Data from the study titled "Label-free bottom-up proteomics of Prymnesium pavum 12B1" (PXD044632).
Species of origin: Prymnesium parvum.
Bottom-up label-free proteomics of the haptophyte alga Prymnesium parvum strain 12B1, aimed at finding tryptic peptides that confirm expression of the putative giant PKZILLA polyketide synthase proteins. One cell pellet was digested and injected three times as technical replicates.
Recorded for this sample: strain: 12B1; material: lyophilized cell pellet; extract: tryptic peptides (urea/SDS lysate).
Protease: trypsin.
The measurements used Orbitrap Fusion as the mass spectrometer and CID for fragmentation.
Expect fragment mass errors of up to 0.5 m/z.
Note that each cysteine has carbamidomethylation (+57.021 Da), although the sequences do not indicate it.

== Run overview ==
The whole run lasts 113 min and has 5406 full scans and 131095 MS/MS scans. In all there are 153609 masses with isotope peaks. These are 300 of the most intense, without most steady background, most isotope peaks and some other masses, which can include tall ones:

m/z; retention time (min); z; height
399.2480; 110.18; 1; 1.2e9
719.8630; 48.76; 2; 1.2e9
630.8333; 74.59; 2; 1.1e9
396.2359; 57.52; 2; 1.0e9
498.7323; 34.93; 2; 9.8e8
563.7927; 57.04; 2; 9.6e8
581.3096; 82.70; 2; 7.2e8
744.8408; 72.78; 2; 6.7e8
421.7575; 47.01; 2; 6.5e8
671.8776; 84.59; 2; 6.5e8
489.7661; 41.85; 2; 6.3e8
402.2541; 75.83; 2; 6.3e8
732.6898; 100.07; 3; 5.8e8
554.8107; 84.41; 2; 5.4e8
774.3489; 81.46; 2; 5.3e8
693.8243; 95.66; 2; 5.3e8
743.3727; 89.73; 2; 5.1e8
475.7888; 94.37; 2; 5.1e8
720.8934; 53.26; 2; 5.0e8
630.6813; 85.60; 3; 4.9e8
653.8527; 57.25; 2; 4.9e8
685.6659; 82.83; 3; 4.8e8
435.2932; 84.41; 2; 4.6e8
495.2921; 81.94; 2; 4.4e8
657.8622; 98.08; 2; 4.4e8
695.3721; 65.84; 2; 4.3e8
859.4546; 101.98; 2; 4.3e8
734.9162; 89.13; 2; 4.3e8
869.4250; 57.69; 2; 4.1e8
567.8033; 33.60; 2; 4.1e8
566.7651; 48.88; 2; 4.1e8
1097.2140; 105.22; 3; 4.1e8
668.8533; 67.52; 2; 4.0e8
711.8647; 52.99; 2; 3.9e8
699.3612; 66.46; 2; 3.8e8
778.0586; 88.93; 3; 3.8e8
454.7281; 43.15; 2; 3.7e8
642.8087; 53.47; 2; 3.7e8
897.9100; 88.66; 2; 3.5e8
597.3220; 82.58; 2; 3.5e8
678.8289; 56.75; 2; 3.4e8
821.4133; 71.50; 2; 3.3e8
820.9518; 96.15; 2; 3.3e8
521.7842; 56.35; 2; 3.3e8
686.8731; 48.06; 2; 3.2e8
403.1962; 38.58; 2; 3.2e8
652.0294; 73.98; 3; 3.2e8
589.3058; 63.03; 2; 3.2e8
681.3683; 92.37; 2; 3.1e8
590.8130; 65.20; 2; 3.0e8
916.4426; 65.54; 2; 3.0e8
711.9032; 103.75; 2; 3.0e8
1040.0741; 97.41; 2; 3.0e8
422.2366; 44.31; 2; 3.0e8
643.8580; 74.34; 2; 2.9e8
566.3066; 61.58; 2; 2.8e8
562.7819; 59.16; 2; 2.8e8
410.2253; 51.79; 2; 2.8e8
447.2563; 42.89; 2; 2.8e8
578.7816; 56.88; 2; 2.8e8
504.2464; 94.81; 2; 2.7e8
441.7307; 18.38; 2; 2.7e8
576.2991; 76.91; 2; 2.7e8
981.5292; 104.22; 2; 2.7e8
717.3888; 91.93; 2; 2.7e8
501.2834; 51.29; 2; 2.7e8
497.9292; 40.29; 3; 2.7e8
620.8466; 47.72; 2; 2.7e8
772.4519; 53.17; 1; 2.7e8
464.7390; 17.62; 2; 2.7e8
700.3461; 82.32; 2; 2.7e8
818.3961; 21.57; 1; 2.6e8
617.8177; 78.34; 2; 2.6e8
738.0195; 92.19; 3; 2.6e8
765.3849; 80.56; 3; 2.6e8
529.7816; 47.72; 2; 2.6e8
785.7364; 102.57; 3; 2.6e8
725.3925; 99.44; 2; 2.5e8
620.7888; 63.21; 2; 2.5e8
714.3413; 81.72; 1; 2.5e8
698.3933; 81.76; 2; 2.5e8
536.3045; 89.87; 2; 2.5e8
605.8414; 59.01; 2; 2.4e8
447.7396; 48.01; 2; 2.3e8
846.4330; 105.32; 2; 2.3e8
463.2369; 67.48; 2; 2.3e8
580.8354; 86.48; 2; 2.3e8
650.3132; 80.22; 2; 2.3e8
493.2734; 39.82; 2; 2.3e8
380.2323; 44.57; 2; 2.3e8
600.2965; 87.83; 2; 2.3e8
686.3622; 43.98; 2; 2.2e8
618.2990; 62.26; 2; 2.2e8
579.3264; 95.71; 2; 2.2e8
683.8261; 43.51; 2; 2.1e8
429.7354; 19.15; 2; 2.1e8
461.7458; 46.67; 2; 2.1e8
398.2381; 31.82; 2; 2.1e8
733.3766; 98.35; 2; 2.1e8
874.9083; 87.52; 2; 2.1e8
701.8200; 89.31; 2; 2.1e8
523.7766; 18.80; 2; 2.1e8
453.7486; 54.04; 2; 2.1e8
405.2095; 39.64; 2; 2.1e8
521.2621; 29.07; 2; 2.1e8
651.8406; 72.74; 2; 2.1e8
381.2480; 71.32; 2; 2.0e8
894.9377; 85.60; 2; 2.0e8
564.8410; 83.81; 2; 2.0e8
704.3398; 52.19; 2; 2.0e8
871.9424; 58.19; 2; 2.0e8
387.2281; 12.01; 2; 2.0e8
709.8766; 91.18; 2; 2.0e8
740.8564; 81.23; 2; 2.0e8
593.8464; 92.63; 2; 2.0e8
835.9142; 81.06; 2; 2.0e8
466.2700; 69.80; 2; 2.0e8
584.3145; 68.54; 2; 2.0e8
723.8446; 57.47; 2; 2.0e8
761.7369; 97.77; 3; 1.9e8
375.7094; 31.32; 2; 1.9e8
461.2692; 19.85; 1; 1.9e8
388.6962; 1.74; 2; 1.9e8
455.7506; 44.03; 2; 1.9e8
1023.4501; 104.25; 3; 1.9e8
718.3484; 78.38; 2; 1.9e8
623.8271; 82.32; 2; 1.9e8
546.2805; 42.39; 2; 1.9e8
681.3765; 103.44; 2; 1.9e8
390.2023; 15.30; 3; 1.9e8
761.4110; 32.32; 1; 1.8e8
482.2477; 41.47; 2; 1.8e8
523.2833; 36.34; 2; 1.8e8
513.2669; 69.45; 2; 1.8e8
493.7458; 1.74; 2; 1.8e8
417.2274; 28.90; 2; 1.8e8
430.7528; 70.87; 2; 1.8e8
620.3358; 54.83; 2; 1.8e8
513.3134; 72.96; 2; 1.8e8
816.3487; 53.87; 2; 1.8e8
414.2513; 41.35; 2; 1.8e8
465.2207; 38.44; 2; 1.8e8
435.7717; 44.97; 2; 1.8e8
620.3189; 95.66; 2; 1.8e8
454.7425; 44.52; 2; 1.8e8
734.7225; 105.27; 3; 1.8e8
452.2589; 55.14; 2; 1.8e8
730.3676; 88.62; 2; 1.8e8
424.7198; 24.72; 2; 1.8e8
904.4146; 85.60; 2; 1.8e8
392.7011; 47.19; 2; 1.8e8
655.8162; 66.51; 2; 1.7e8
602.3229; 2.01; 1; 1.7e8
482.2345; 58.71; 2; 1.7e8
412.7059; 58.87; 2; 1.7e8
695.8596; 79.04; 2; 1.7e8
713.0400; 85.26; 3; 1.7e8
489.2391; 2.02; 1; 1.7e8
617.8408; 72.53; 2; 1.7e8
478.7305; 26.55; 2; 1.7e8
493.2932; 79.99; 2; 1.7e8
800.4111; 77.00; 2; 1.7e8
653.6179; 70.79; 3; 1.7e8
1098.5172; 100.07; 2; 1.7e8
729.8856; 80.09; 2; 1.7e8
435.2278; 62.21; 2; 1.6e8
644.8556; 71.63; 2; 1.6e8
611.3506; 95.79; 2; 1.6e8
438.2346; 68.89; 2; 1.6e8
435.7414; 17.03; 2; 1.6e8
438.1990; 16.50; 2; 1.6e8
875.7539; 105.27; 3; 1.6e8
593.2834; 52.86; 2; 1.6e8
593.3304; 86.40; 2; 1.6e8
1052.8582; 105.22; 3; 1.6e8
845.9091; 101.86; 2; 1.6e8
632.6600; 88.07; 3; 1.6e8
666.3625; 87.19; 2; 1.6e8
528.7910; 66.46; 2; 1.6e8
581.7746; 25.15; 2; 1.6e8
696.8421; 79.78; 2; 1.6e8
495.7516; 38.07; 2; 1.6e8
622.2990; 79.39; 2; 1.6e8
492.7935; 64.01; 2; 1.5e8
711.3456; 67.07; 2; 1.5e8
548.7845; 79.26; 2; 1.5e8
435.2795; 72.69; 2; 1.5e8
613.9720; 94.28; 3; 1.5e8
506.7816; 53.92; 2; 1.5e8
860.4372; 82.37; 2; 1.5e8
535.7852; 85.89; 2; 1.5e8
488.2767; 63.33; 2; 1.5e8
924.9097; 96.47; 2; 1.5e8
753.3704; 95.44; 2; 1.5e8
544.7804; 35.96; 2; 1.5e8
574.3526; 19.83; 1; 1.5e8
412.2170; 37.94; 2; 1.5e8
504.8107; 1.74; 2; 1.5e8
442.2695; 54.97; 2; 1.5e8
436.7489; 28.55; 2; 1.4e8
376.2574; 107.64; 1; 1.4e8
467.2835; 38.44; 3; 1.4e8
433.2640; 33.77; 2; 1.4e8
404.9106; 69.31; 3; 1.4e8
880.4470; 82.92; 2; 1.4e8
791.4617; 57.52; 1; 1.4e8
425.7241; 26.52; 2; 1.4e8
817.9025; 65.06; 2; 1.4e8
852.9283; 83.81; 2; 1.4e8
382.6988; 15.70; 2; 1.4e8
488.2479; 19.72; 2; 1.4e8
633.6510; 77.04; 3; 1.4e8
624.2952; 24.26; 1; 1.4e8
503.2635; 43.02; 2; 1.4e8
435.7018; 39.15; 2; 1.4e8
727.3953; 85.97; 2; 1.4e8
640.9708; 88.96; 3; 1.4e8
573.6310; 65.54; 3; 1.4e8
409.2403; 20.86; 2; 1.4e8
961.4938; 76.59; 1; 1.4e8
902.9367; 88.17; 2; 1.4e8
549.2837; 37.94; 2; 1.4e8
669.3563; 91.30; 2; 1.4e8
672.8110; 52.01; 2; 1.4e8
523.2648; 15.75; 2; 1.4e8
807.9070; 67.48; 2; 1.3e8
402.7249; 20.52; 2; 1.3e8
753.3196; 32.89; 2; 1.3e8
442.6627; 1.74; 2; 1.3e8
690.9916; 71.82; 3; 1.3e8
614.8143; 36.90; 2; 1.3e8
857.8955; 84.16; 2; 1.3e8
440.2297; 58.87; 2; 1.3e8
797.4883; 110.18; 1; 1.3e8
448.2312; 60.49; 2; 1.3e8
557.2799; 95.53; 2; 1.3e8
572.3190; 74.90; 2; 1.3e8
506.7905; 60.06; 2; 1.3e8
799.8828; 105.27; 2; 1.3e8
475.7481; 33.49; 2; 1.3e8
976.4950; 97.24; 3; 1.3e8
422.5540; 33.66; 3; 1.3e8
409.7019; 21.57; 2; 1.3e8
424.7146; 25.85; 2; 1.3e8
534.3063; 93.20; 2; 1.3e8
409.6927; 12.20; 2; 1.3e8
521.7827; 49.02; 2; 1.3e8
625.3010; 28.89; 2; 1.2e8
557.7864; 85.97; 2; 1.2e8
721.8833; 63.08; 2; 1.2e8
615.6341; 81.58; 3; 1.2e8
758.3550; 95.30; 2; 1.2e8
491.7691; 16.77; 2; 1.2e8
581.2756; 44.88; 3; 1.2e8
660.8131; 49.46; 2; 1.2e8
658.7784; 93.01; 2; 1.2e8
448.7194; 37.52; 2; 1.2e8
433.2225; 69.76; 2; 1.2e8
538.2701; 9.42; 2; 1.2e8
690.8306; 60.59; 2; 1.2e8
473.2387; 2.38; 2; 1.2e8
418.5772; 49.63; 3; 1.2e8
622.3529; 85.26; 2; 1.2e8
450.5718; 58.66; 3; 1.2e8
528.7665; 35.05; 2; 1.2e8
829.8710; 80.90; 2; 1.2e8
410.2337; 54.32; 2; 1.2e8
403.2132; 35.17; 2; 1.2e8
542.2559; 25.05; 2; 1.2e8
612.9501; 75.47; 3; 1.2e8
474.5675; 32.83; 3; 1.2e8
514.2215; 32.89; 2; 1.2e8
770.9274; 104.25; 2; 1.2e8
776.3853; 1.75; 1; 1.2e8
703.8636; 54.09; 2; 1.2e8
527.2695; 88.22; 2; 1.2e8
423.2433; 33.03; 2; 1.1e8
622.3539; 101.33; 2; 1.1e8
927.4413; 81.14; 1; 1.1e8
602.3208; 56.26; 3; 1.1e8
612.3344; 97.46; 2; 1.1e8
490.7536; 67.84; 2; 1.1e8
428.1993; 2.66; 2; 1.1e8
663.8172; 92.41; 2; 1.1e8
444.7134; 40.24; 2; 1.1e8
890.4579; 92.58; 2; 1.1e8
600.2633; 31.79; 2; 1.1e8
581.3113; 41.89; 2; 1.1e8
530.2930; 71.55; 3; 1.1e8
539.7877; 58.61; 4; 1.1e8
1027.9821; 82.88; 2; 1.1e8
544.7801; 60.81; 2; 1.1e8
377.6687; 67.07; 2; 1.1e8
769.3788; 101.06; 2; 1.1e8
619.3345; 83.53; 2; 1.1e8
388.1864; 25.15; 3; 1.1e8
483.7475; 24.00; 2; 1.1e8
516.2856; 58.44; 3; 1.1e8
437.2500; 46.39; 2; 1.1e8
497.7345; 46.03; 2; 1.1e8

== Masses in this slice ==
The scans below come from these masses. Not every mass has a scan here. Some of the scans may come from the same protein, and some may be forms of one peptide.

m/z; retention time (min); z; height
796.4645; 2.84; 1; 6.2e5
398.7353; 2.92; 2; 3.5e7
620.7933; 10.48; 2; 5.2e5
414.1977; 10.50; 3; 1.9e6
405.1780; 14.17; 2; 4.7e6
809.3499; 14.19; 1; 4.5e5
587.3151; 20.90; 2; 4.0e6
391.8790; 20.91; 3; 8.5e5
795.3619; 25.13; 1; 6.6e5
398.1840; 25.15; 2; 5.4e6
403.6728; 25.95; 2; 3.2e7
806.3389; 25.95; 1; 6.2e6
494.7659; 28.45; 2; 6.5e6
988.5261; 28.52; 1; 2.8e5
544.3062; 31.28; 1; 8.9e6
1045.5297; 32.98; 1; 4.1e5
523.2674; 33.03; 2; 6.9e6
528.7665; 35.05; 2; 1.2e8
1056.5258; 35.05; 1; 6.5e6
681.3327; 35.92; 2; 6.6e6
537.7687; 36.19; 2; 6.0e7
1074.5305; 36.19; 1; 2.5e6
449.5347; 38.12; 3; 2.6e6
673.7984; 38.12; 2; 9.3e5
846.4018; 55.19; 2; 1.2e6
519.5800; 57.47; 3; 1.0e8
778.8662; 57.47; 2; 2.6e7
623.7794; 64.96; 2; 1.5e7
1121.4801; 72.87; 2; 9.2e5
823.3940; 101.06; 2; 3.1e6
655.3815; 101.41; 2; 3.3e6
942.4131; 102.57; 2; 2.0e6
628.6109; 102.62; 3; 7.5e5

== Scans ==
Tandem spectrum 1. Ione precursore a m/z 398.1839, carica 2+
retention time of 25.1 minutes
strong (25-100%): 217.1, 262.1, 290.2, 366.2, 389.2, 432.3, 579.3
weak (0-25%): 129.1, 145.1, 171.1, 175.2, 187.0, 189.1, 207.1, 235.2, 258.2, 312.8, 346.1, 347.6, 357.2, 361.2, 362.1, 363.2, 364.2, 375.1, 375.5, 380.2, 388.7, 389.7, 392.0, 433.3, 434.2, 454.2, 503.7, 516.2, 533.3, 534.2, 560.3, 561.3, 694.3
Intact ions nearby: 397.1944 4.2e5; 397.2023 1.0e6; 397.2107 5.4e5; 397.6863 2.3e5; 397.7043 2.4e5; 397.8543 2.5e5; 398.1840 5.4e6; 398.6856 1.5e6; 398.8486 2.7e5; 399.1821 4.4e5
Peak labels: y1+ +R at 175.2; y2+ +S at 262.1; y3+ +I at 375.1; y4+ +G at 432.3; y5+ +M(ox) at 579.3; y5++ at 290.2; y6+ +D at 694.3; y6++ at 347.6; b2+ +TD at 217.1; b3+ +M(ox) at 364.2; b5+ +GI at 534.2; y3-H2O+ at 357.2; b3-H2O+ at 346.1; b5-H2O+ at 516.2; a2+ at 189.1; prec-H2O++ at 389.2; y4+ 13C at 433.3
Candidate: TDM(ox)GISR - 99%
Source protein: Uncharacterized protein (AB1Y20_001293, A0AB34KC49)

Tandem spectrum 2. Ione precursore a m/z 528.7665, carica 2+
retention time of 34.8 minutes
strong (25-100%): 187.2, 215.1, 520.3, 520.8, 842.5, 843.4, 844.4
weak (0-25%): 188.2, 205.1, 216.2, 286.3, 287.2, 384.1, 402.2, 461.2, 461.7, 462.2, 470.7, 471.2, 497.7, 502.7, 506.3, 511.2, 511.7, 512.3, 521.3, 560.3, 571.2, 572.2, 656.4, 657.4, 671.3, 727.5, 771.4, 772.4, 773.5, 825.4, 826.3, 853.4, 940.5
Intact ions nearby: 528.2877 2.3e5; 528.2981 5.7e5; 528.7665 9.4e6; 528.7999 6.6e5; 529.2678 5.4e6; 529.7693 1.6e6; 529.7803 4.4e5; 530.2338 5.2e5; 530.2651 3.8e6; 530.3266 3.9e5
Peak labels: y2+ +SV at 205.1; y5+ +HDN at 571.2; y7+ +TV at 771.4; y8+ +A at 842.5; b2+ +TL at 215.1; b3+ +A at 286.3; y8-NH3+ at 825.4; a2+ at 187.2
Candidate: TLATVHDNSV - 90%
Source protein: Uncharacterized protein (AB1Y20_001293, A0AB34KC49)

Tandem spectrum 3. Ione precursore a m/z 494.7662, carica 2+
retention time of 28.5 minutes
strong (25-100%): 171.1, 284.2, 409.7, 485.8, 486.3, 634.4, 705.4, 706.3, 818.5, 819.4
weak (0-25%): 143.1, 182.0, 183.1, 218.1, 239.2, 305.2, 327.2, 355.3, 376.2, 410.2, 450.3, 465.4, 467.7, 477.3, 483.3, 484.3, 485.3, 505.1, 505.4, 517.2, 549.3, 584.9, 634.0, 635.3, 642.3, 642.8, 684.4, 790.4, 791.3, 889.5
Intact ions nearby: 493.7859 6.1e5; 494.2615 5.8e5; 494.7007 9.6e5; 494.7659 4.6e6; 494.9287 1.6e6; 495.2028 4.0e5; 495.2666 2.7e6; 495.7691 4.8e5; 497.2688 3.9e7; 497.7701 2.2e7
Peak labels: y2+ +AK at 218.1; y3+ +S at 305.2; y4+ +A at 376.2; y5+ +E at 505.4; y6+ +E at 634.4; y7+ +A at 705.4; y8+ +I at 818.5; y8++ at 409.7; y9+ +A at 889.5; b2+ +VA at 171.1; b3+ +I at 284.2; b4+ +A at 355.3; b5+ +E at 484.3; b7+ +EA at 684.4; a2+ at 143.1; a4+ at 327.2; prec-H2O++ at 485.8; y6+ 13C at 635.3; y7+ 13C at 706.3; y8+ 13C at 819.4
Candidate: VAIAEEASAK - 99%
Source protein: DFDF domain-containing protein (AB1Y20_005389, A0AB34J635)

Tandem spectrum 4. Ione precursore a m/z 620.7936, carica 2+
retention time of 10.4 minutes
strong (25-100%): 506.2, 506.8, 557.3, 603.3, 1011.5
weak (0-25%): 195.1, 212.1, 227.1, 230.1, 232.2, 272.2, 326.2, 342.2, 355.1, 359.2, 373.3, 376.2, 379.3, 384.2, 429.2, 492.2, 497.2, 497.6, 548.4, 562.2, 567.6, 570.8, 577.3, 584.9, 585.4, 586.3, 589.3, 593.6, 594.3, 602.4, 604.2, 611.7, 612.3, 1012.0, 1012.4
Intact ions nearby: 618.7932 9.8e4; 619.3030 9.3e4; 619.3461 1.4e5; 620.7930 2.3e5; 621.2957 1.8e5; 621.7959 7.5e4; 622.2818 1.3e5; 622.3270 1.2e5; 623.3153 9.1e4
Peak labels: y2+ +GR at 232.2; y8++ at 429.2; y10+ +PG at 1011.5; y10++ at 506.2; b2+ +TQ at 230.1; b4+ +PG at 384.2; y3-H2O+ at 342.2; b2-H2O+ at 212.1; a7+ at 585.4; prec-H2O++ at 611.7
Candidate: TQPGTGAHMQGR - 90%
Source protein: DFDF domain-containing protein (AB1Y20_005389, A0AB34J635)

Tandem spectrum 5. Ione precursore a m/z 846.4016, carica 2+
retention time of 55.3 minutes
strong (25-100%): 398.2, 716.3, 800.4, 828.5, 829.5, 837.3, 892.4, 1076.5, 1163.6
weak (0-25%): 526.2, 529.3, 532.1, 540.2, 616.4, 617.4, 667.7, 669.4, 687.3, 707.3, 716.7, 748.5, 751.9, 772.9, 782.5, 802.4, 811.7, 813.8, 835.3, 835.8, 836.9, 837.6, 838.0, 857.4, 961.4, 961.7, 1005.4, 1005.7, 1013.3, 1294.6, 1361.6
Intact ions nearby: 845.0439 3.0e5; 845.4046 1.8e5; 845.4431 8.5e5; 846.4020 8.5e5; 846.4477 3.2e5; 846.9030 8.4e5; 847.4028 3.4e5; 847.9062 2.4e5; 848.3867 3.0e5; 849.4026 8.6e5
Peak labels: y5+ at 532.1; y7+ +SE at 748.5; y8+ +S at 835.3; y9+ +G at 892.4; y10+ +L at 1005.4; y11+ +A at 1076.5; y12+ +S at 1163.6; y13+ +M at 1294.6; y14++ +H at 716.3; y15++ +I at 772.9; b3+ +FIH at 398.2; b4+ +M at 529.3; b5+ +S at 616.4; b6+ +A at 687.3; b7+ +L at 800.4; b8+ +G at 857.4; b13+ at 1361.6; b6-H2O+ at 669.4; b7-H2O+ at 782.5; prec-H2O++ at 837.3
Candidate: FIHMSALGSSENSPSK - 99%
Source protein: NAD-dependent epimerase/dehydratase domain-containing protein (AB1Y20_009383, A0AB34K4B8)

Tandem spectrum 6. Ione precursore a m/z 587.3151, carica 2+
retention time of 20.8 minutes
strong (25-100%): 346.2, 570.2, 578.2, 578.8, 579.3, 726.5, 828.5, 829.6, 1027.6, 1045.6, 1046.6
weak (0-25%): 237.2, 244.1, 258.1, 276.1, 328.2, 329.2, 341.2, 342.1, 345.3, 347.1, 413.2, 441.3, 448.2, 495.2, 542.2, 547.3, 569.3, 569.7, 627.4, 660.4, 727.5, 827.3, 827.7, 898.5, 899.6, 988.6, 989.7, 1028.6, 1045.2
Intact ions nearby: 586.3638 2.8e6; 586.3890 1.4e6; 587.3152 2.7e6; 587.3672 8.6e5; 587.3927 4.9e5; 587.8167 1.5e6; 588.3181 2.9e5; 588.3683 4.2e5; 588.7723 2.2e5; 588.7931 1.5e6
Peak labels: y2+ +EK at 276.1; y4+ +TA at 448.2; y5+ +V at 547.3; y6+ +I at 660.4; y8+ +PA at 828.5; y9+ +C at 988.6; y10+ +G at 1045.6; b3+ +KGC at 346.2; b6+ +PAI at 627.4; b7+ +V at 726.5; b8+ +T at 827.3; b9+ +A at 898.5; b10+ +E at 1027.6; b3-H2O+ at 328.2; b3-NH3+ at 329.2; y2-H2O+ or b5++ at 258.1; prec-H2O++ at 578.8; prec-NH3++ at 579.3; b7+ 13C at 727.5; y8+ 13C at 829.6; b9+ 13C at 899.6; y9+ 13C at 989.7; b10+ 13C at 1028.6; y10+ 13C at 1046.6
Candidate: KGCPAIVTAEK - 99%
Source protein: Uncharacterized protein (AB1Y20_001293, A0AB34KC49)

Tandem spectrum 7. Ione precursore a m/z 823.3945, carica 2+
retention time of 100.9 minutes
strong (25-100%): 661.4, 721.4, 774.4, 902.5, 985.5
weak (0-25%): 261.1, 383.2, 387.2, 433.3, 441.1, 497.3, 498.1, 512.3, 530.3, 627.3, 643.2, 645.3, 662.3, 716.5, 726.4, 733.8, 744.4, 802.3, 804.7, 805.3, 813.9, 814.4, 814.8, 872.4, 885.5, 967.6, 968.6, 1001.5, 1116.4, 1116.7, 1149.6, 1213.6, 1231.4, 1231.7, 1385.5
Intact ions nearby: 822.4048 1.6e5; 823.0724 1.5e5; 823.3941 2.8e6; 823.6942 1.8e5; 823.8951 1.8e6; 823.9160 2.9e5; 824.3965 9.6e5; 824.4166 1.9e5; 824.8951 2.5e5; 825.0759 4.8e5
Peak labels: y3+ +GGK at 261.1; y5+ +GD at 433.3; y7+ +PM at 661.4; y8+ +L at 774.4; y9+ +Q at 902.5; y10+ +V at 1001.5; y11+ +D at 1116.4; y12+ +D at 1231.7; y14++ +PL at 721.4; b5+ at 530.3; b6+ +D at 645.3; b7+ +V at 744.4; b8+ +Q at 872.4; b9+ +L at 985.5; b13+ at 1385.5; y7-H2O+ at 643.2; y9-NH3+ at 885.5; b5-H2O+ at 512.3; b6-H2O+ at 627.3; b7-H2O+ at 726.4; b9-H2O+ at 967.6; a4+ at 387.2; prec-H2O++ at 814.4; y7+ 13C at 662.3
Candidate: FGPLDDVQLPMGDGGK - 99%
Source protein: RRM domain-containing protein (AB1Y20_006606, A0AB34IZB2)

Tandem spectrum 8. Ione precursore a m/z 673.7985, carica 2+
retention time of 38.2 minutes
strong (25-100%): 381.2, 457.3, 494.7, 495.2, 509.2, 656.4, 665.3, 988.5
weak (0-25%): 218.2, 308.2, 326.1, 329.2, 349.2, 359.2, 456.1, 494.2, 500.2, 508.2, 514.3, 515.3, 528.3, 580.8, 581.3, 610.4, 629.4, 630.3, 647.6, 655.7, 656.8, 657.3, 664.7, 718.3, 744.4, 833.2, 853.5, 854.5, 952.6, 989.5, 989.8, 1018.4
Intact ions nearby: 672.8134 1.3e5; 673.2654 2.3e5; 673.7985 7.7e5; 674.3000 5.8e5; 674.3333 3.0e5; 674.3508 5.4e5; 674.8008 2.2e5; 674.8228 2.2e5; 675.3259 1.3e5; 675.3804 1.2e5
Peak labels: y3+ +GPR at 329.2; y4+ +K at 457.3; y5+ +G at 514.3; y6+ +D at 629.4; y7+ +D at 744.4; y9+ +PF at 988.5; y9++ at 494.7; y11++ +GD at 580.8; b4+ at 359.2; b5+ +P at 456.1; b7+ +FD at 718.3; b8+ +D at 833.2; b10+ +GK at 1018.4; prec-H2O++ at 664.7; y5+ 13C at 515.3; y6+ 13C at 630.3; y9+ 13C at 989.5
Candidate: GEGDPFDDGKGPR - 99%
Source protein: Uncharacterized protein (AB1Y20_001293, A0AB34KC49)

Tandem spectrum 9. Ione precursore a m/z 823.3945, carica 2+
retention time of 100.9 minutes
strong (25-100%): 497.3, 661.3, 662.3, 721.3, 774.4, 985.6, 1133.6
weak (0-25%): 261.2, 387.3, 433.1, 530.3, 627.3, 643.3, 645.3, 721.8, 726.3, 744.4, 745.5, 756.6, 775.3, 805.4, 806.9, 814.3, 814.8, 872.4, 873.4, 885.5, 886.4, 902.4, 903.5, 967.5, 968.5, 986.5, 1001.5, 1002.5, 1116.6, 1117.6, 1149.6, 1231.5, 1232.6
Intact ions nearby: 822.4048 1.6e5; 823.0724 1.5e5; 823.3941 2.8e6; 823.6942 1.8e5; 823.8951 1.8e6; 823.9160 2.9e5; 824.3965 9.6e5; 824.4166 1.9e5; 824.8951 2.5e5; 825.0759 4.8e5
The same precursor as scan 7 and at about the same time. The peaks in common include scan 7's y5+, y7+, y8+, y9+, y10+, y11+, y12+ and y14++.
Peak labels: y3+ +GGK at 261.2; y5+ +GD at 433.1; y7+ +PM at 661.3; y8+ +L at 774.4; y9+ +Q at 902.4; y10+ +V at 1001.5; y11+ +D at 1116.6; y12+ +D at 1231.5; y14++ +PL at 721.3; b5+ at 530.3; b6+ +D at 645.3; b7+ +V at 744.4; b8+ +Q at 872.4; b9+ +L at 985.6; y7-H2O+ at 643.3; y9-NH3+ at 885.5; b6-H2O+ at 627.3; b7-H2O+ at 726.3; b9-H2O+ at 967.5; a4+ at 387.3; prec-H2O++ at 814.3; y7+ 13C at 662.3; b7+ 13C at 745.5; y8+ 13C at 775.3; b8+ 13C at 873.4; y9-NH3+ 13C at 886.4; y9+ 13C at 903.5; b9+ 13C at 986.5; y10+ 13C at 1002.5; y11+ 13C at 1117.6; y12+ 13C at 1232.6
Candidate: FGPLDDVQLPMGDGGK - 99%
Source protein: RRM domain-containing protein (AB1Y20_006606, A0AB34IZB2)

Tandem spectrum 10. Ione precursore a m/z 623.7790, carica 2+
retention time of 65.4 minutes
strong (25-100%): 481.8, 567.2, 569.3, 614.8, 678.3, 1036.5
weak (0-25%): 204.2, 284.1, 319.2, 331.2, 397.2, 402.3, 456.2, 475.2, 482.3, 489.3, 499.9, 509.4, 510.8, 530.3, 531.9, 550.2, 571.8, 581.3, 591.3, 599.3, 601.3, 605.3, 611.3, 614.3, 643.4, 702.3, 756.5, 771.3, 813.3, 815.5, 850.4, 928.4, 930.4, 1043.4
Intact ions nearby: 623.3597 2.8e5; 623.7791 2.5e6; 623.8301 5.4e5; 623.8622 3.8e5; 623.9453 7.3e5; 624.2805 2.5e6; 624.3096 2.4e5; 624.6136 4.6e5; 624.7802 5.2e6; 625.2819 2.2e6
Peak labels: y2+ +GK at 204.2; y3+ +D at 319.2; y5+ +FD at 581.3; y6+ +P at 678.3; y8+ +GD at 850.4; y10+ +GE at 1036.5; y11++ +P at 567.2; b4+ at 397.2; b6+ +GD at 569.3; b8+ +PF at 813.3; b9+ +D at 928.4; b10+ +D at 1043.4; prec-H2O++ at 614.8
Candidate: LPGEGDPFDDGK - 99%
Source protein: Uncharacterized protein (AB1Y20_001293, A0AB34KC49)

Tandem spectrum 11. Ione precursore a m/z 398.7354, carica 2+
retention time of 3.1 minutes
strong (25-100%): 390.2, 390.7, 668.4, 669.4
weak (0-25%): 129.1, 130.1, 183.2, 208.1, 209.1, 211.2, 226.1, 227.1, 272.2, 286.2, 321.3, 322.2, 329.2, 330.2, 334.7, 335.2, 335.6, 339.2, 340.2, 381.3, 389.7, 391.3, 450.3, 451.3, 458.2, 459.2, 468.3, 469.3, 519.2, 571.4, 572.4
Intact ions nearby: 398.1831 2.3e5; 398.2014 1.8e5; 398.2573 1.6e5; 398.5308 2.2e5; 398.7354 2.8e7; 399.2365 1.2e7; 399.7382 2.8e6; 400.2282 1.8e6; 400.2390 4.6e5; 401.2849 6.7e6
Peak labels: y2+ +PR at 272.2; y3+ +G at 329.2; y4+ +E at 458.2; y5+ +I at 571.4; y6+ +P at 668.4; y6++ at 334.7; b2+ +KP at 226.1; b3+ +I at 339.2; b4+ +E at 468.3; b2-NH3+ at 209.1; b3-H2O+ at 321.3; prec-H2O++ at 389.7; y4+ 13C at 459.2
Candidate: KPIEGPR - 99%
Source protein: Uncharacterized protein (AB1Y20_001293, A0AB34KC49)

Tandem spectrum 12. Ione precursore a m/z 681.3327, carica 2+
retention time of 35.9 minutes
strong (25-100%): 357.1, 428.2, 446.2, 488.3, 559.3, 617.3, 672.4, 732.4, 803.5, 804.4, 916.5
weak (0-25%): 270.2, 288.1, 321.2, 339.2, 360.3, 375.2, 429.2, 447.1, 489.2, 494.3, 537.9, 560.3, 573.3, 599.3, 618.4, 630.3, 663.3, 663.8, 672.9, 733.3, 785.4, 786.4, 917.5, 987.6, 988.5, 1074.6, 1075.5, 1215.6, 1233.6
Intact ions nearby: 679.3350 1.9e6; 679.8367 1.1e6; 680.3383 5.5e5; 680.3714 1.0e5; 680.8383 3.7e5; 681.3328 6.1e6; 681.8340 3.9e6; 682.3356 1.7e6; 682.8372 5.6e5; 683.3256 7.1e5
Peak labels: y3+ +GRK at 360.3; y4+ +Q at 488.3; y5+ +E at 617.3; y6+ +D at 732.4; y7+ +A at 803.5; y8+ +L at 916.5; y9+ +A at 987.6; y9++ at 494.3; y10+ +S at 1074.6; y10++ at 537.9; y11++ +A at 573.3; b3+ +(ac)-SSA at 288.1; b4+ +S at 375.2; b5+ +A at 446.2; b6+ +L at 559.3; b7+ +A at 630.3; b12+ at 1215.6; y5-H2O+ at 599.3; y7-H2O+ at 785.4; y7-NH3+ at 786.4; b3-H2O+ at 270.2; b4-H2O+ at 357.1; b5-H2O+ at 428.2; prec-H2O++ at 672.4; b5-H2O+ 13C at 429.2; b5+ 13C at 447.1; y4+ 13C at 489.2; b6+ 13C at 560.3; y5+ 13C at 618.4; y6+ 13C at 733.3; y7+ 13C at 804.4; y8+ 13C at 917.5; y9+ 13C at 988.5; y10+ 13C at 1075.5
Candidate: (ac)-SSASALADEQGRK - 99%
Source protein: RRM domain-containing protein (AB1Y20_006606, A0AB34IZB2)

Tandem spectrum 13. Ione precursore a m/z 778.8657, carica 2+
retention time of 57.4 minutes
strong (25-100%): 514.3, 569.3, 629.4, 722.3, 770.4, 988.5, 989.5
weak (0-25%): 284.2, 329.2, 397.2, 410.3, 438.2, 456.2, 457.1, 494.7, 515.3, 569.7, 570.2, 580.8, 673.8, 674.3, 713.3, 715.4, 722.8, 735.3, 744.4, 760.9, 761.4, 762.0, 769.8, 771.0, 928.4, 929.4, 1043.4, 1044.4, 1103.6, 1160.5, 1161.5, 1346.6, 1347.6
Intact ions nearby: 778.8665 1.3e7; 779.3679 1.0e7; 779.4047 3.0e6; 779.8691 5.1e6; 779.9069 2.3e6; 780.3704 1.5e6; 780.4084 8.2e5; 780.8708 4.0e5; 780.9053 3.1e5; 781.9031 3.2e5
Relative to scan 8, this peptide measures about 210.13 Da heavier. The peaks in common include that scan's y3+, y5+, y6+, y7+, y9+, y9++ and y11++. Shifted by that mass: scan 8's b4+ to 569.3 (b6+ here), b7+ to 928.4 (b9+ here), b8+ to 1043.4 (b10+ here).
Peak labels: y3+ +GPR at 329.2; y5+ +GK at 514.3; y6+ +D at 629.4; y7+ +D at 744.4; y9+ +PF at 988.5; y9++ at 494.7; y10+ +D at 1103.6; y11+ +G at 1160.5; y11++ at 580.8; y13+ +GE at 1346.6; y13++ at 673.8; y14++ +P at 722.3; b4+ at 397.2; b6+ +GD at 569.3; b9+ +PFD at 928.4; b10+ +D at 1043.4; prec-H2O++ at 769.8; y5+ 13C at 515.3; b9+ 13C at 929.4; y9+ 13C at 989.5; b10+ 13C at 1044.4; y11+ 13C at 1161.5; y13+ 13C at 1347.6
Candidate: LPGEGDPFDDGKGPR - 99%
Source protein: Uncharacterized protein (AB1Y20_001293, A0AB34KC49)

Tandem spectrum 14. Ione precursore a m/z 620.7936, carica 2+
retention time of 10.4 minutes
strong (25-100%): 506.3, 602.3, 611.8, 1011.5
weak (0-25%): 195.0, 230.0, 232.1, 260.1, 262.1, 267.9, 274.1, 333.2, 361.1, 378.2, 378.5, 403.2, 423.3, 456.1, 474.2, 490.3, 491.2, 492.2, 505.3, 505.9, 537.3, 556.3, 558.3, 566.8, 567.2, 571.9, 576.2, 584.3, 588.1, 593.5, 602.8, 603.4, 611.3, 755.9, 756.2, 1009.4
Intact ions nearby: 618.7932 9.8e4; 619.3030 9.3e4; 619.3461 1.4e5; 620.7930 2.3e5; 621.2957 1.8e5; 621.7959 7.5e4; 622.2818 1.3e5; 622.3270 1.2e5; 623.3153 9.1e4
The same precursor as scan 4 and at about the same time. Recurring here: scan 4's b2+, y2+, y10+ and y10++.
Peak labels: y2+ +GR at 232.1; y7+ at 756.2; y10+ +PGT at 1011.5; y10++ at 506.3; b2+ +TQ at 230.0; b10+ at 1009.4; y4-NH3+ at 474.2; y5-NH3+ at 611.3; prec-H2O++ at 611.8
Candidate: TQPGTGAHMQGR - 90%
Source protein: DFDF domain-containing protein (AB1Y20_005389, A0AB34J635)

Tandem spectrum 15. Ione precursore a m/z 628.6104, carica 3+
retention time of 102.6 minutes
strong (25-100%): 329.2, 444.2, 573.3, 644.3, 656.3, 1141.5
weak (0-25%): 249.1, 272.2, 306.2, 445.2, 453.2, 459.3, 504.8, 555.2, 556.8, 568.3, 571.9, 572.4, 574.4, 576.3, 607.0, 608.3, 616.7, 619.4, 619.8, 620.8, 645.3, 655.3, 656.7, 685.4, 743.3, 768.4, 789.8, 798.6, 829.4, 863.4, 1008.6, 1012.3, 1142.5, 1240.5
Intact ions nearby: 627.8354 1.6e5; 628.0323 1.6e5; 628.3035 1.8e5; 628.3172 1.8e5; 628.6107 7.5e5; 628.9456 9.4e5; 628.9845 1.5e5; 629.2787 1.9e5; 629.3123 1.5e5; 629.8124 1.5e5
Peak labels: y2+ +PR at 272.2; y3+ +G at 329.2; y4+ +D at 444.2; y5+ +E at 573.3; y6+ +A at 644.3; y7+ +V at 743.3; y14++ at 789.8; y15++ +F at 863.4; b3+ +SAF at 306.2; b4+ +F at 453.2; b5+ +D at 568.3; b6+ +S at 655.3; b7+ +L at 768.4; b9+ +DE at 1012.3; b10+ +E at 1141.5; b11+ +V at 1240.5; b11++ at 620.8; b12++ +A at 656.3; y5-H2O+ at 555.2; y4+ 13C at 445.2; y5+ 13C at 574.4; y6+ 13C at 645.3; b10+ 13C at 1142.5
Candidate: SAFFDSLDEEVAEDGPR - 99%
Source protein: DFDF domain-containing protein (AB1Y20_005389, A0AB34J635)

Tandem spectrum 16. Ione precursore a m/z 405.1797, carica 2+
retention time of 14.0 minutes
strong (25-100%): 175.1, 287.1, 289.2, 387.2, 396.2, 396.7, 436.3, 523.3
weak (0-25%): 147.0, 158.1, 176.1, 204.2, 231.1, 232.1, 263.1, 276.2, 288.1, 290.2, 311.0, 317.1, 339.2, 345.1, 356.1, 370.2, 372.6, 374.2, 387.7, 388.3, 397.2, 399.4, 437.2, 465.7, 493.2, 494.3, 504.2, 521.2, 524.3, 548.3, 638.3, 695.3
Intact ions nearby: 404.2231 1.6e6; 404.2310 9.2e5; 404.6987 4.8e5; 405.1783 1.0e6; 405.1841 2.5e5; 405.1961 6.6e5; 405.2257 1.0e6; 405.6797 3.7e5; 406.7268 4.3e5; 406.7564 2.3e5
Peak labels: y1+ +R at 175.1; y2+ +G at 232.1; y3+ +G at 289.2; y4+ +F at 436.3; y5+ +S at 523.3; y6+ +D at 638.3; y7+ +G at 695.3; b4+ at 287.1; b5+ +S at 374.2; b6+ +F at 521.2; y1-NH3+ at 158.1; b5-H2O+ at 356.1; a6+ at 493.2; prec-H2O++ at 396.2; y5+ 13C at 524.3
Candidate: GGGDSFGGR - 99%
Source protein: RRM domain-containing protein (AB1Y20_006606, A0AB34IZB2)

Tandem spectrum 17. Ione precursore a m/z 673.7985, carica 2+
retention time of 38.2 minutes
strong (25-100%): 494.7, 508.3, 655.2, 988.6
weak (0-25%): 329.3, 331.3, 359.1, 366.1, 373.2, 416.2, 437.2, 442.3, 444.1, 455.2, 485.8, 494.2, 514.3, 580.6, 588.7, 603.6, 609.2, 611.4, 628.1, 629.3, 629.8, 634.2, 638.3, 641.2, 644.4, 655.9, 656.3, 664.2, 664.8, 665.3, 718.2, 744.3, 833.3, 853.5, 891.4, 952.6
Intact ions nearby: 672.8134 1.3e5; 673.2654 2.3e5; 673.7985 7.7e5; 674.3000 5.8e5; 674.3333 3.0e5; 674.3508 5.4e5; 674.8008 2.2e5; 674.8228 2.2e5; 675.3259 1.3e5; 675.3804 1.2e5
The same precursor as scan 8 and at about the same time. Shared peaks include scan 8's b8+, y3+, y5+, y6+, y7+, y9+, y9++ and y11++.
Peak labels: y3+ +GPR at 329.3; y5+ +GK at 514.3; y6+ +D at 629.3; y7+ +D at 744.3; y8+ +F at 891.4; y9+ +P at 988.6; y9++ at 494.7; y11++ +GD at 580.6; b4+ at 359.1; b7+ +PFD at 718.2; b8+ +D at 833.3; y6-H2O+ at 611.4; y8-H2O++ at 437.2; a4+ at 331.3; prec-H2O++ at 664.8
Candidate: GEGDPFDDGKGPR - 99%
Source protein: Uncharacterized protein (AB1Y20_001293, A0AB34KC49)

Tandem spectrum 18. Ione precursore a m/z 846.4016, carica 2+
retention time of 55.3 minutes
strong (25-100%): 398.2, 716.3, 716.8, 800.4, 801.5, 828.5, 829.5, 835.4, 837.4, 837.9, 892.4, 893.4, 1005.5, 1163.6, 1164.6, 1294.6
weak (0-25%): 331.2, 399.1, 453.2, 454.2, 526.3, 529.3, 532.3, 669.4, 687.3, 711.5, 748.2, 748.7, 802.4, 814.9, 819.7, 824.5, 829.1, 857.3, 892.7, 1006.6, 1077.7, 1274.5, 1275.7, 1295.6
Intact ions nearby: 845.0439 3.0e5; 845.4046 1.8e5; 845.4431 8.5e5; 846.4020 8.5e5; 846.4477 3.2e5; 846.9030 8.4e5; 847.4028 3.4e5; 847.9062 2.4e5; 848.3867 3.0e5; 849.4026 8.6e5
Same precursor as scan 5 and at about the same time. Shared peaks include scan 5's y5+, y7+, y8+, y9+, y10+, y12+, y13+ and y14++.
Peak labels: y3+ +PSK at 331.2; y5+ +NS at 532.3; y7+ +SE at 748.2; y8+ +S at 835.4; y9+ +G at 892.4; y10+ +L at 1005.5; y12+ +SA at 1163.6; y13+ +M at 1294.6; y14++ +H at 716.3; b3+ +FIH at 398.2; b4+ +M at 529.3; b6+ +SA at 687.3; b7+ +L at 800.4; b8+ +G at 857.3; b12+ at 1274.5; b6-H2O+ at 669.4; prec-H2O++ at 837.4; b3+ 13C at 399.1; b7+ 13C at 801.5; y10+ 13C at 1006.6; y12+ 13C at 1164.6; b12+ 13C at 1275.7; y13+ 13C at 1295.6
Candidate: FIHMSALGSSENSPSK - 99%
Source protein: NAD-dependent epimerase/dehydratase domain-containing protein (AB1Y20_009383, A0AB34K4B8)

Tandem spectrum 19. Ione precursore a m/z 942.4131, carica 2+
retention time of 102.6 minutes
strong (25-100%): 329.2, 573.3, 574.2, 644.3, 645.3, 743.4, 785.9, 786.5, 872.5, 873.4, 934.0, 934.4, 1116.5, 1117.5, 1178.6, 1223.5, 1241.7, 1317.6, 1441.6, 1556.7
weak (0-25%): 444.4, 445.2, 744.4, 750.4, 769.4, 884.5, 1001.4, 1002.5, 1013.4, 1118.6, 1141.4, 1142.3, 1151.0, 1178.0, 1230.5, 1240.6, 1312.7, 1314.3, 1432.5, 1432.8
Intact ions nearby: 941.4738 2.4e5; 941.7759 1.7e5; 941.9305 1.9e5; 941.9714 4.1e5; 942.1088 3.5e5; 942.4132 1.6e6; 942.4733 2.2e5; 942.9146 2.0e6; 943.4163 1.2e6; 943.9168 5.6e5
Same neutral mass as scan 15, in a different charge state and at about the same time. The peaks in common include scan 15's b10+, b11+, y3+, y4+, y5+, y6+ and y7+.
Peak labels: y3+ +GPR at 329.2; y4+ +D at 444.4; y5+ +E at 573.3; y6+ +A at 644.3; y7+ +V at 743.4; y8+ +E at 872.5; y9+ +E at 1001.4; y10+ +D at 1116.5; b10+ at 1141.4; b11+ +V at 1240.6; b7-H2O+ at 750.4; prec-NH3++ at 934.4; y7+ 13C at 744.4
Candidate: SAFFDSLDEEVAEDGPR - 99%
Source protein: DFDF domain-containing protein (AB1Y20_005389, A0AB34J635)

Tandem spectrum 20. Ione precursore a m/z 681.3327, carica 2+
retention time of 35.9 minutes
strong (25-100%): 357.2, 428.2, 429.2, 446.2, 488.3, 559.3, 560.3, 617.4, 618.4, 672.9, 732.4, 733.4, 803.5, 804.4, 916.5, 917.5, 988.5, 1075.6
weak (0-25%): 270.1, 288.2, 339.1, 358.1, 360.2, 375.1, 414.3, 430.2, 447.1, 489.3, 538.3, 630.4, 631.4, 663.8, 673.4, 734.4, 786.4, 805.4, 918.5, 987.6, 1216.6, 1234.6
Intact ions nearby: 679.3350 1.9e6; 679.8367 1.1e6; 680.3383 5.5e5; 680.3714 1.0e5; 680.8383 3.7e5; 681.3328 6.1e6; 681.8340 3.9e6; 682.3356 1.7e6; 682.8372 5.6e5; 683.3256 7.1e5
Same precursor as scan 12 and at about the same time. Recurring here: that scan's y3+, y4+, y5+, y6+, y7+, y8+, y9+ and y10++.
Peak labels: y3+ +GRK at 360.2; y4+ +Q at 488.3; y5+ +E at 617.4; y6+ +D at 732.4; y7+ +A at 803.5; y8+ +L at 916.5; y9+ +A at 987.6; y10++ +S at 538.3; b3+ +(ac)-SSA at 288.2; b4+ +S at 375.1; b5+ +A at 446.2; b6+ +L at 559.3; b7+ +A at 630.4; y7-NH3+ at 786.4; b3-H2O+ at 270.1; b4-H2O+ at 357.2; b5-H2O+ at 428.2; b5-H2O+ 13C at 429.2
Candidate: (ac)-SSASALADEQGRK - 99%
Source protein: RRM domain-containing protein (AB1Y20_006606, A0AB34IZB2)

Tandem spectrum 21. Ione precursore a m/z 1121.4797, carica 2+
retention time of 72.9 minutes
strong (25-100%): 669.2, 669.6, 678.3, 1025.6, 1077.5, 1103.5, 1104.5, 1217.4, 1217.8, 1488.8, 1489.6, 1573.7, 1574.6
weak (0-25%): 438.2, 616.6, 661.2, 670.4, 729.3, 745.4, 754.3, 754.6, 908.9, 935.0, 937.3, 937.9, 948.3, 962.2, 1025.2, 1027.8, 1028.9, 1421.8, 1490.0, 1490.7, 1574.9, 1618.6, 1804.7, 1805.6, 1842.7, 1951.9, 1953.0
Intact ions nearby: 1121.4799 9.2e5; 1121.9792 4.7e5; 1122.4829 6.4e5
Peak labels: y4+ at 438.2; y14+ at 1573.7; y17+ +PGD at 1842.7; b7+ at 669.2; b15+ at 1618.6; b17+ +SV at 1804.7; b18+ +F at 1951.9; y7-NH3+ at 678.3; y14+ 13C at 1574.6; b17+ 13C at 1805.6; b18+ 13C at 1953.0
Candidate: GGERPGDWTCPSCSASVFGSK - 90%
Source protein: RRM domain-containing protein (AB1Y20_006606, A0AB34IZB2)

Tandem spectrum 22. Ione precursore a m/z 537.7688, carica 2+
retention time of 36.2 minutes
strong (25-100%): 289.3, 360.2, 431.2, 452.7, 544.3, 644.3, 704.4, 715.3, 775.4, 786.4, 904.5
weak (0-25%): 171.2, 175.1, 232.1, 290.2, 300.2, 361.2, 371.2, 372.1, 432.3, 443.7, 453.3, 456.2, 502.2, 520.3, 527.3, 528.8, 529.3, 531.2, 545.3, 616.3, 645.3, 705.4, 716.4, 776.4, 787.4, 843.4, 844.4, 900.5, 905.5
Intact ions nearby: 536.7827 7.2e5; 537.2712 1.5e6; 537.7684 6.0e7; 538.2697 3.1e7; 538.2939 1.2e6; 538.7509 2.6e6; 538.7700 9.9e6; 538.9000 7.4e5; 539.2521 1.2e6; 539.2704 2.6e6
Peak labels: y1+ +R at 175.1; y2+ +G at 232.1; y3+ +G at 289.3; y4+ +A at 360.2; y5+ +A at 431.2; y6+ +L at 544.3; y7+ +C at 704.4; y8+ +A at 775.4; y9+ +E at 904.5; y9++ at 452.7; y10++ +V at 502.2; b2+ +AV at 171.2; b3+ +E at 300.2; b4+ +A at 371.2; b5+ +C at 531.2; b6+ +L at 644.3; b7+ +A at 715.3; b8+ +A at 786.4; b9+ +G at 843.4; b10+ +G at 900.5; y6-NH3+ at 527.3; y9-H2O++ at 443.7; a6+ at 616.3; prec-H2O++ at 528.8; y4+ 13C at 361.2; b4+ 13C at 372.1; y5+ 13C at 432.3; y6+ 13C at 545.3; b6+ 13C at 645.3; y7+ 13C at 705.4; b7+ 13C at 716.4; y8+ 13C at 776.4; b8+ 13C at 787.4; b9+ 13C at 844.4; y9+ 13C at 905.5
Candidate: AVEACLAAGGR - 99%
Source protein: Uncharacterized protein (AB1Y20_001293, A0AB34KC49)

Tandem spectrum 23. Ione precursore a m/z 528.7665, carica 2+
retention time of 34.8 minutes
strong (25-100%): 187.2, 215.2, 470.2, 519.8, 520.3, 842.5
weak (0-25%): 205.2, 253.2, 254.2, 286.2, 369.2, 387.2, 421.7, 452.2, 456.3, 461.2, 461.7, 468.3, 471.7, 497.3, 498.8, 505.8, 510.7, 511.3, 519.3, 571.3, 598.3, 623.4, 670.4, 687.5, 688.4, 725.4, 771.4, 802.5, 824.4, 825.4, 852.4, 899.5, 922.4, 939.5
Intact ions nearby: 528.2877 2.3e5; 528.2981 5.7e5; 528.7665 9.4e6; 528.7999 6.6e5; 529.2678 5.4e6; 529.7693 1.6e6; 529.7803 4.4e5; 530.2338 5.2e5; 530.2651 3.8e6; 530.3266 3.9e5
The same precursor as scan 2 and at about the same time. The peaks in common include that scan's b2+, b3+, y2+, y5+, y7+ and y8+.
Peak labels: y2+ +SV at 205.2; y5+ +HDN at 571.3; y6+ +V at 670.4; y7+ +T at 771.4; y8+ +A at 842.5; y8++ at 421.7; b2+ +TL at 215.2; b3+ +A at 286.2; b4+ +T at 387.2; b6+ +VH at 623.4; b8+ +DN at 852.4; b9+ +S at 939.5; y8-H2O+ at 824.4; y8-NH3+ at 825.4; b4-H2O+ at 369.2; b5-H2O+ at 468.3; b9-NH3+ at 922.4; a2+ at 187.2; prec-H2O++ at 519.8
Candidate: TLATVHDNSV - 99%
Source protein: Uncharacterized protein (AB1Y20_001293, A0AB34KC49)

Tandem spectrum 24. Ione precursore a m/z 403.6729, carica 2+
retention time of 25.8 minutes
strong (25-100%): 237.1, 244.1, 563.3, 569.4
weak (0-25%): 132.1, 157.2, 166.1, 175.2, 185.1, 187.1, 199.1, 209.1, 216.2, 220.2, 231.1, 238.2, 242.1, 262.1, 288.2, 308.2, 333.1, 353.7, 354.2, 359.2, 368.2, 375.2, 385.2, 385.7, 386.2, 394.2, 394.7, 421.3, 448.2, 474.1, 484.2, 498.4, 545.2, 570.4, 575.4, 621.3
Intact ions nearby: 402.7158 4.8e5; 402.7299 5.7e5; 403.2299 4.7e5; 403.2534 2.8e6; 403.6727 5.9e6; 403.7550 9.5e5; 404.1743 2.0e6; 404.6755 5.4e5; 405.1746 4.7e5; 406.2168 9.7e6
Peak labels: y1+ +R at 175.2; y2+ +S at 262.1; y3+ +A at 333.1; y4+ +D at 448.2; y5+ +D at 563.3; y6++ +W at 375.2; b2+ +GW at 244.1; b3+ +D at 359.2; b4+ +D at 474.1; y1-H2O+ at 157.2; a2+ at 216.2; prec-H2O++ at 394.7
Candidate: GWDDASR - 99%
Source protein: Uncharacterized protein (AB1Y20_001293, A0AB34KC49)

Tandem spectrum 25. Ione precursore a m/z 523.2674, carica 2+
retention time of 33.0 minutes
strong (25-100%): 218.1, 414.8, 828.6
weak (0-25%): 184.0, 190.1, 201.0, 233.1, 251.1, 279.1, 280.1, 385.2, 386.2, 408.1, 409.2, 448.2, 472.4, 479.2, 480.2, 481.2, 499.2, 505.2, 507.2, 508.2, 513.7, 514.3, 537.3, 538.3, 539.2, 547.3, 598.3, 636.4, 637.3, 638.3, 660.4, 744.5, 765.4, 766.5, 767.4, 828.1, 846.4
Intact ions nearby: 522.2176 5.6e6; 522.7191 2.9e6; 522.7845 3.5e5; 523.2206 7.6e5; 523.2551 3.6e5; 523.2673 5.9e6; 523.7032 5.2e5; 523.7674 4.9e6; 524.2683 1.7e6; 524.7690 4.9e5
Against scan 6, this peptide measures about 128.10 Da lighter. Shared peaks include that scan's y4+, y5+, y6+ and y8+. Shifted by that mass: scan 6's b3+ to 218.1 (b2+ here), b6+ to 499.2 (b5+ here), b7+ to 598.3 (b6+ here).
Peak labels: y4+ at 448.2; y5+ +V at 547.3; y6+ +I at 660.4; y8+ +PA at 828.6; y8++ at 414.8; b2+ +GC at 218.1; b4+ +PA at 386.2; b5+ +I at 499.2; b6+ +V at 598.3; b2-NH3+ at 201.0; a2+ at 190.1; prec-H2O++ at 514.3
Candidate: GCPAIVTAEK - 90%
Source protein: Uncharacterized protein (AB1Y20_001293, A0AB34KC49)

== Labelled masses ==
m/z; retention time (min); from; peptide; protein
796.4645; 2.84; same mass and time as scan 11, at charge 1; KPIEGPR; Uncharacterized protein (A0AB34KC49)
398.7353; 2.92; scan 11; KPIEGPR; Uncharacterized protein (A0AB34KC49)
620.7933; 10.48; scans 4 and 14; TQPGTGAHMQGR; DFDF domain-containing protein (A0AB34J635)
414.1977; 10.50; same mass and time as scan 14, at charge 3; TQPGTGAHMQGR; DFDF domain-containing protein (A0AB34J635)
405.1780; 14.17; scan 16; GGGDSFGGR; RRM domain-containing protein (A0AB34IZB2)
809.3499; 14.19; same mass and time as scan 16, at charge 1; GGGDSFGGR; RRM domain-containing protein (A0AB34IZB2)
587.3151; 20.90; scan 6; KGCPAIVTAEK; Uncharacterized protein (A0AB34KC49)
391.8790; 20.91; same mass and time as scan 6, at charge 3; KGCPAIVTAEK; Uncharacterized protein (A0AB34KC49)
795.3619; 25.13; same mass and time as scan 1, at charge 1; TDM(ox)GISR; Uncharacterized protein (A0AB34KC49)
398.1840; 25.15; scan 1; TDM(ox)GISR; Uncharacterized protein (A0AB34KC49)
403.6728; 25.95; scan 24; GWDDASR; Uncharacterized protein (A0AB34KC49)
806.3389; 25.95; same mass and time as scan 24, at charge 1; GWDDASR; Uncharacterized protein (A0AB34KC49)
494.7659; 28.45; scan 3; VAIAEEASAK; DFDF domain-containing protein (A0AB34J635)
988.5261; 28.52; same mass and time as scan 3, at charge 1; VAIAEEASAK; DFDF domain-containing protein (A0AB34J635)
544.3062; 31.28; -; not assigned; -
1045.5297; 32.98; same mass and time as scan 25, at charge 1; GCPAIVTAEK; Uncharacterized protein (A0AB34KC49)
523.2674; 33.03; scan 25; GCPAIVTAEK; Uncharacterized protein (A0AB34KC49)
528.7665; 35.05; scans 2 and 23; TLATVHDNSV; Uncharacterized protein (A0AB34KC49)
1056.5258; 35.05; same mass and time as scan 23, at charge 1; TLATVHDNSV; Uncharacterized protein (A0AB34KC49)
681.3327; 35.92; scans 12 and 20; (ac)-SSASALADEQGRK; RRM domain-containing protein (A0AB34IZB2)
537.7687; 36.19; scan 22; AVEACLAAGGR; Uncharacterized protein (A0AB34KC49)
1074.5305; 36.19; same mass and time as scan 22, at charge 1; AVEACLAAGGR; Uncharacterized protein (A0AB34KC49)
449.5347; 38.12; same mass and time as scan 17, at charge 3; GEGDPFDDGKGPR; Uncharacterized protein (A0AB34KC49)
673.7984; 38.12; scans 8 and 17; GEGDPFDDGKGPR; Uncharacterized protein (A0AB34KC49)
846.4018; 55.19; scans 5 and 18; FIHMSALGSSENSPSK; NAD-dependent epimerase/dehydratase domain-containing protein (A0AB34K4B8)
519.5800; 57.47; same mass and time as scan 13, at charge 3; LPGEGDPFDDGKGPR; Uncharacterized protein (A0AB34KC49)
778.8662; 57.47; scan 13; LPGEGDPFDDGKGPR; Uncharacterized protein (A0AB34KC49)
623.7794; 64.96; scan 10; LPGEGDPFDDGK; Uncharacterized protein (A0AB34KC49)
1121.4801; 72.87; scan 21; GGERPGDWTCPSCSASVFGSK; RRM domain-containing protein (A0AB34IZB2)
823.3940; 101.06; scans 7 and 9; FGPLDDVQLPMGDGGK; RRM domain-containing protein (A0AB34IZB2)
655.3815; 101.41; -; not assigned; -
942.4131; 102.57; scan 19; SAFFDSLDEEVAEDGPR; DFDF domain-containing protein (A0AB34J635)
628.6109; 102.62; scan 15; SAFFDSLDEEVAEDGPR; DFDF domain-containing protein (A0AB34J635)

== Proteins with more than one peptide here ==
- Scans 1, 2, 6, 8, 10, 11, 13, 17, 22, 23, 24 and 25: 10 peptides of Uncharacterized protein (AB1Y20_001293, A0AB34KC49). These scans cover residues 38-66, 130-151 and 176-192 of its 192 residues.
- Scans 3, 4, 14, 15 and 19: 3 peptides of DFDF domain-containing protein (AB1Y20_005389, A0AB34J635). These scans cover residues 205-216, 247-256 and 265-281 of its 426 residues.
- Scans 7, 9, 12, 16, 20 and 21: 4 peptides of RRM domain-containing protein (AB1Y20_006606, A0AB34IZB2). These scans cover residues 2-14, 36-51 and 95-124 of its 212 residues.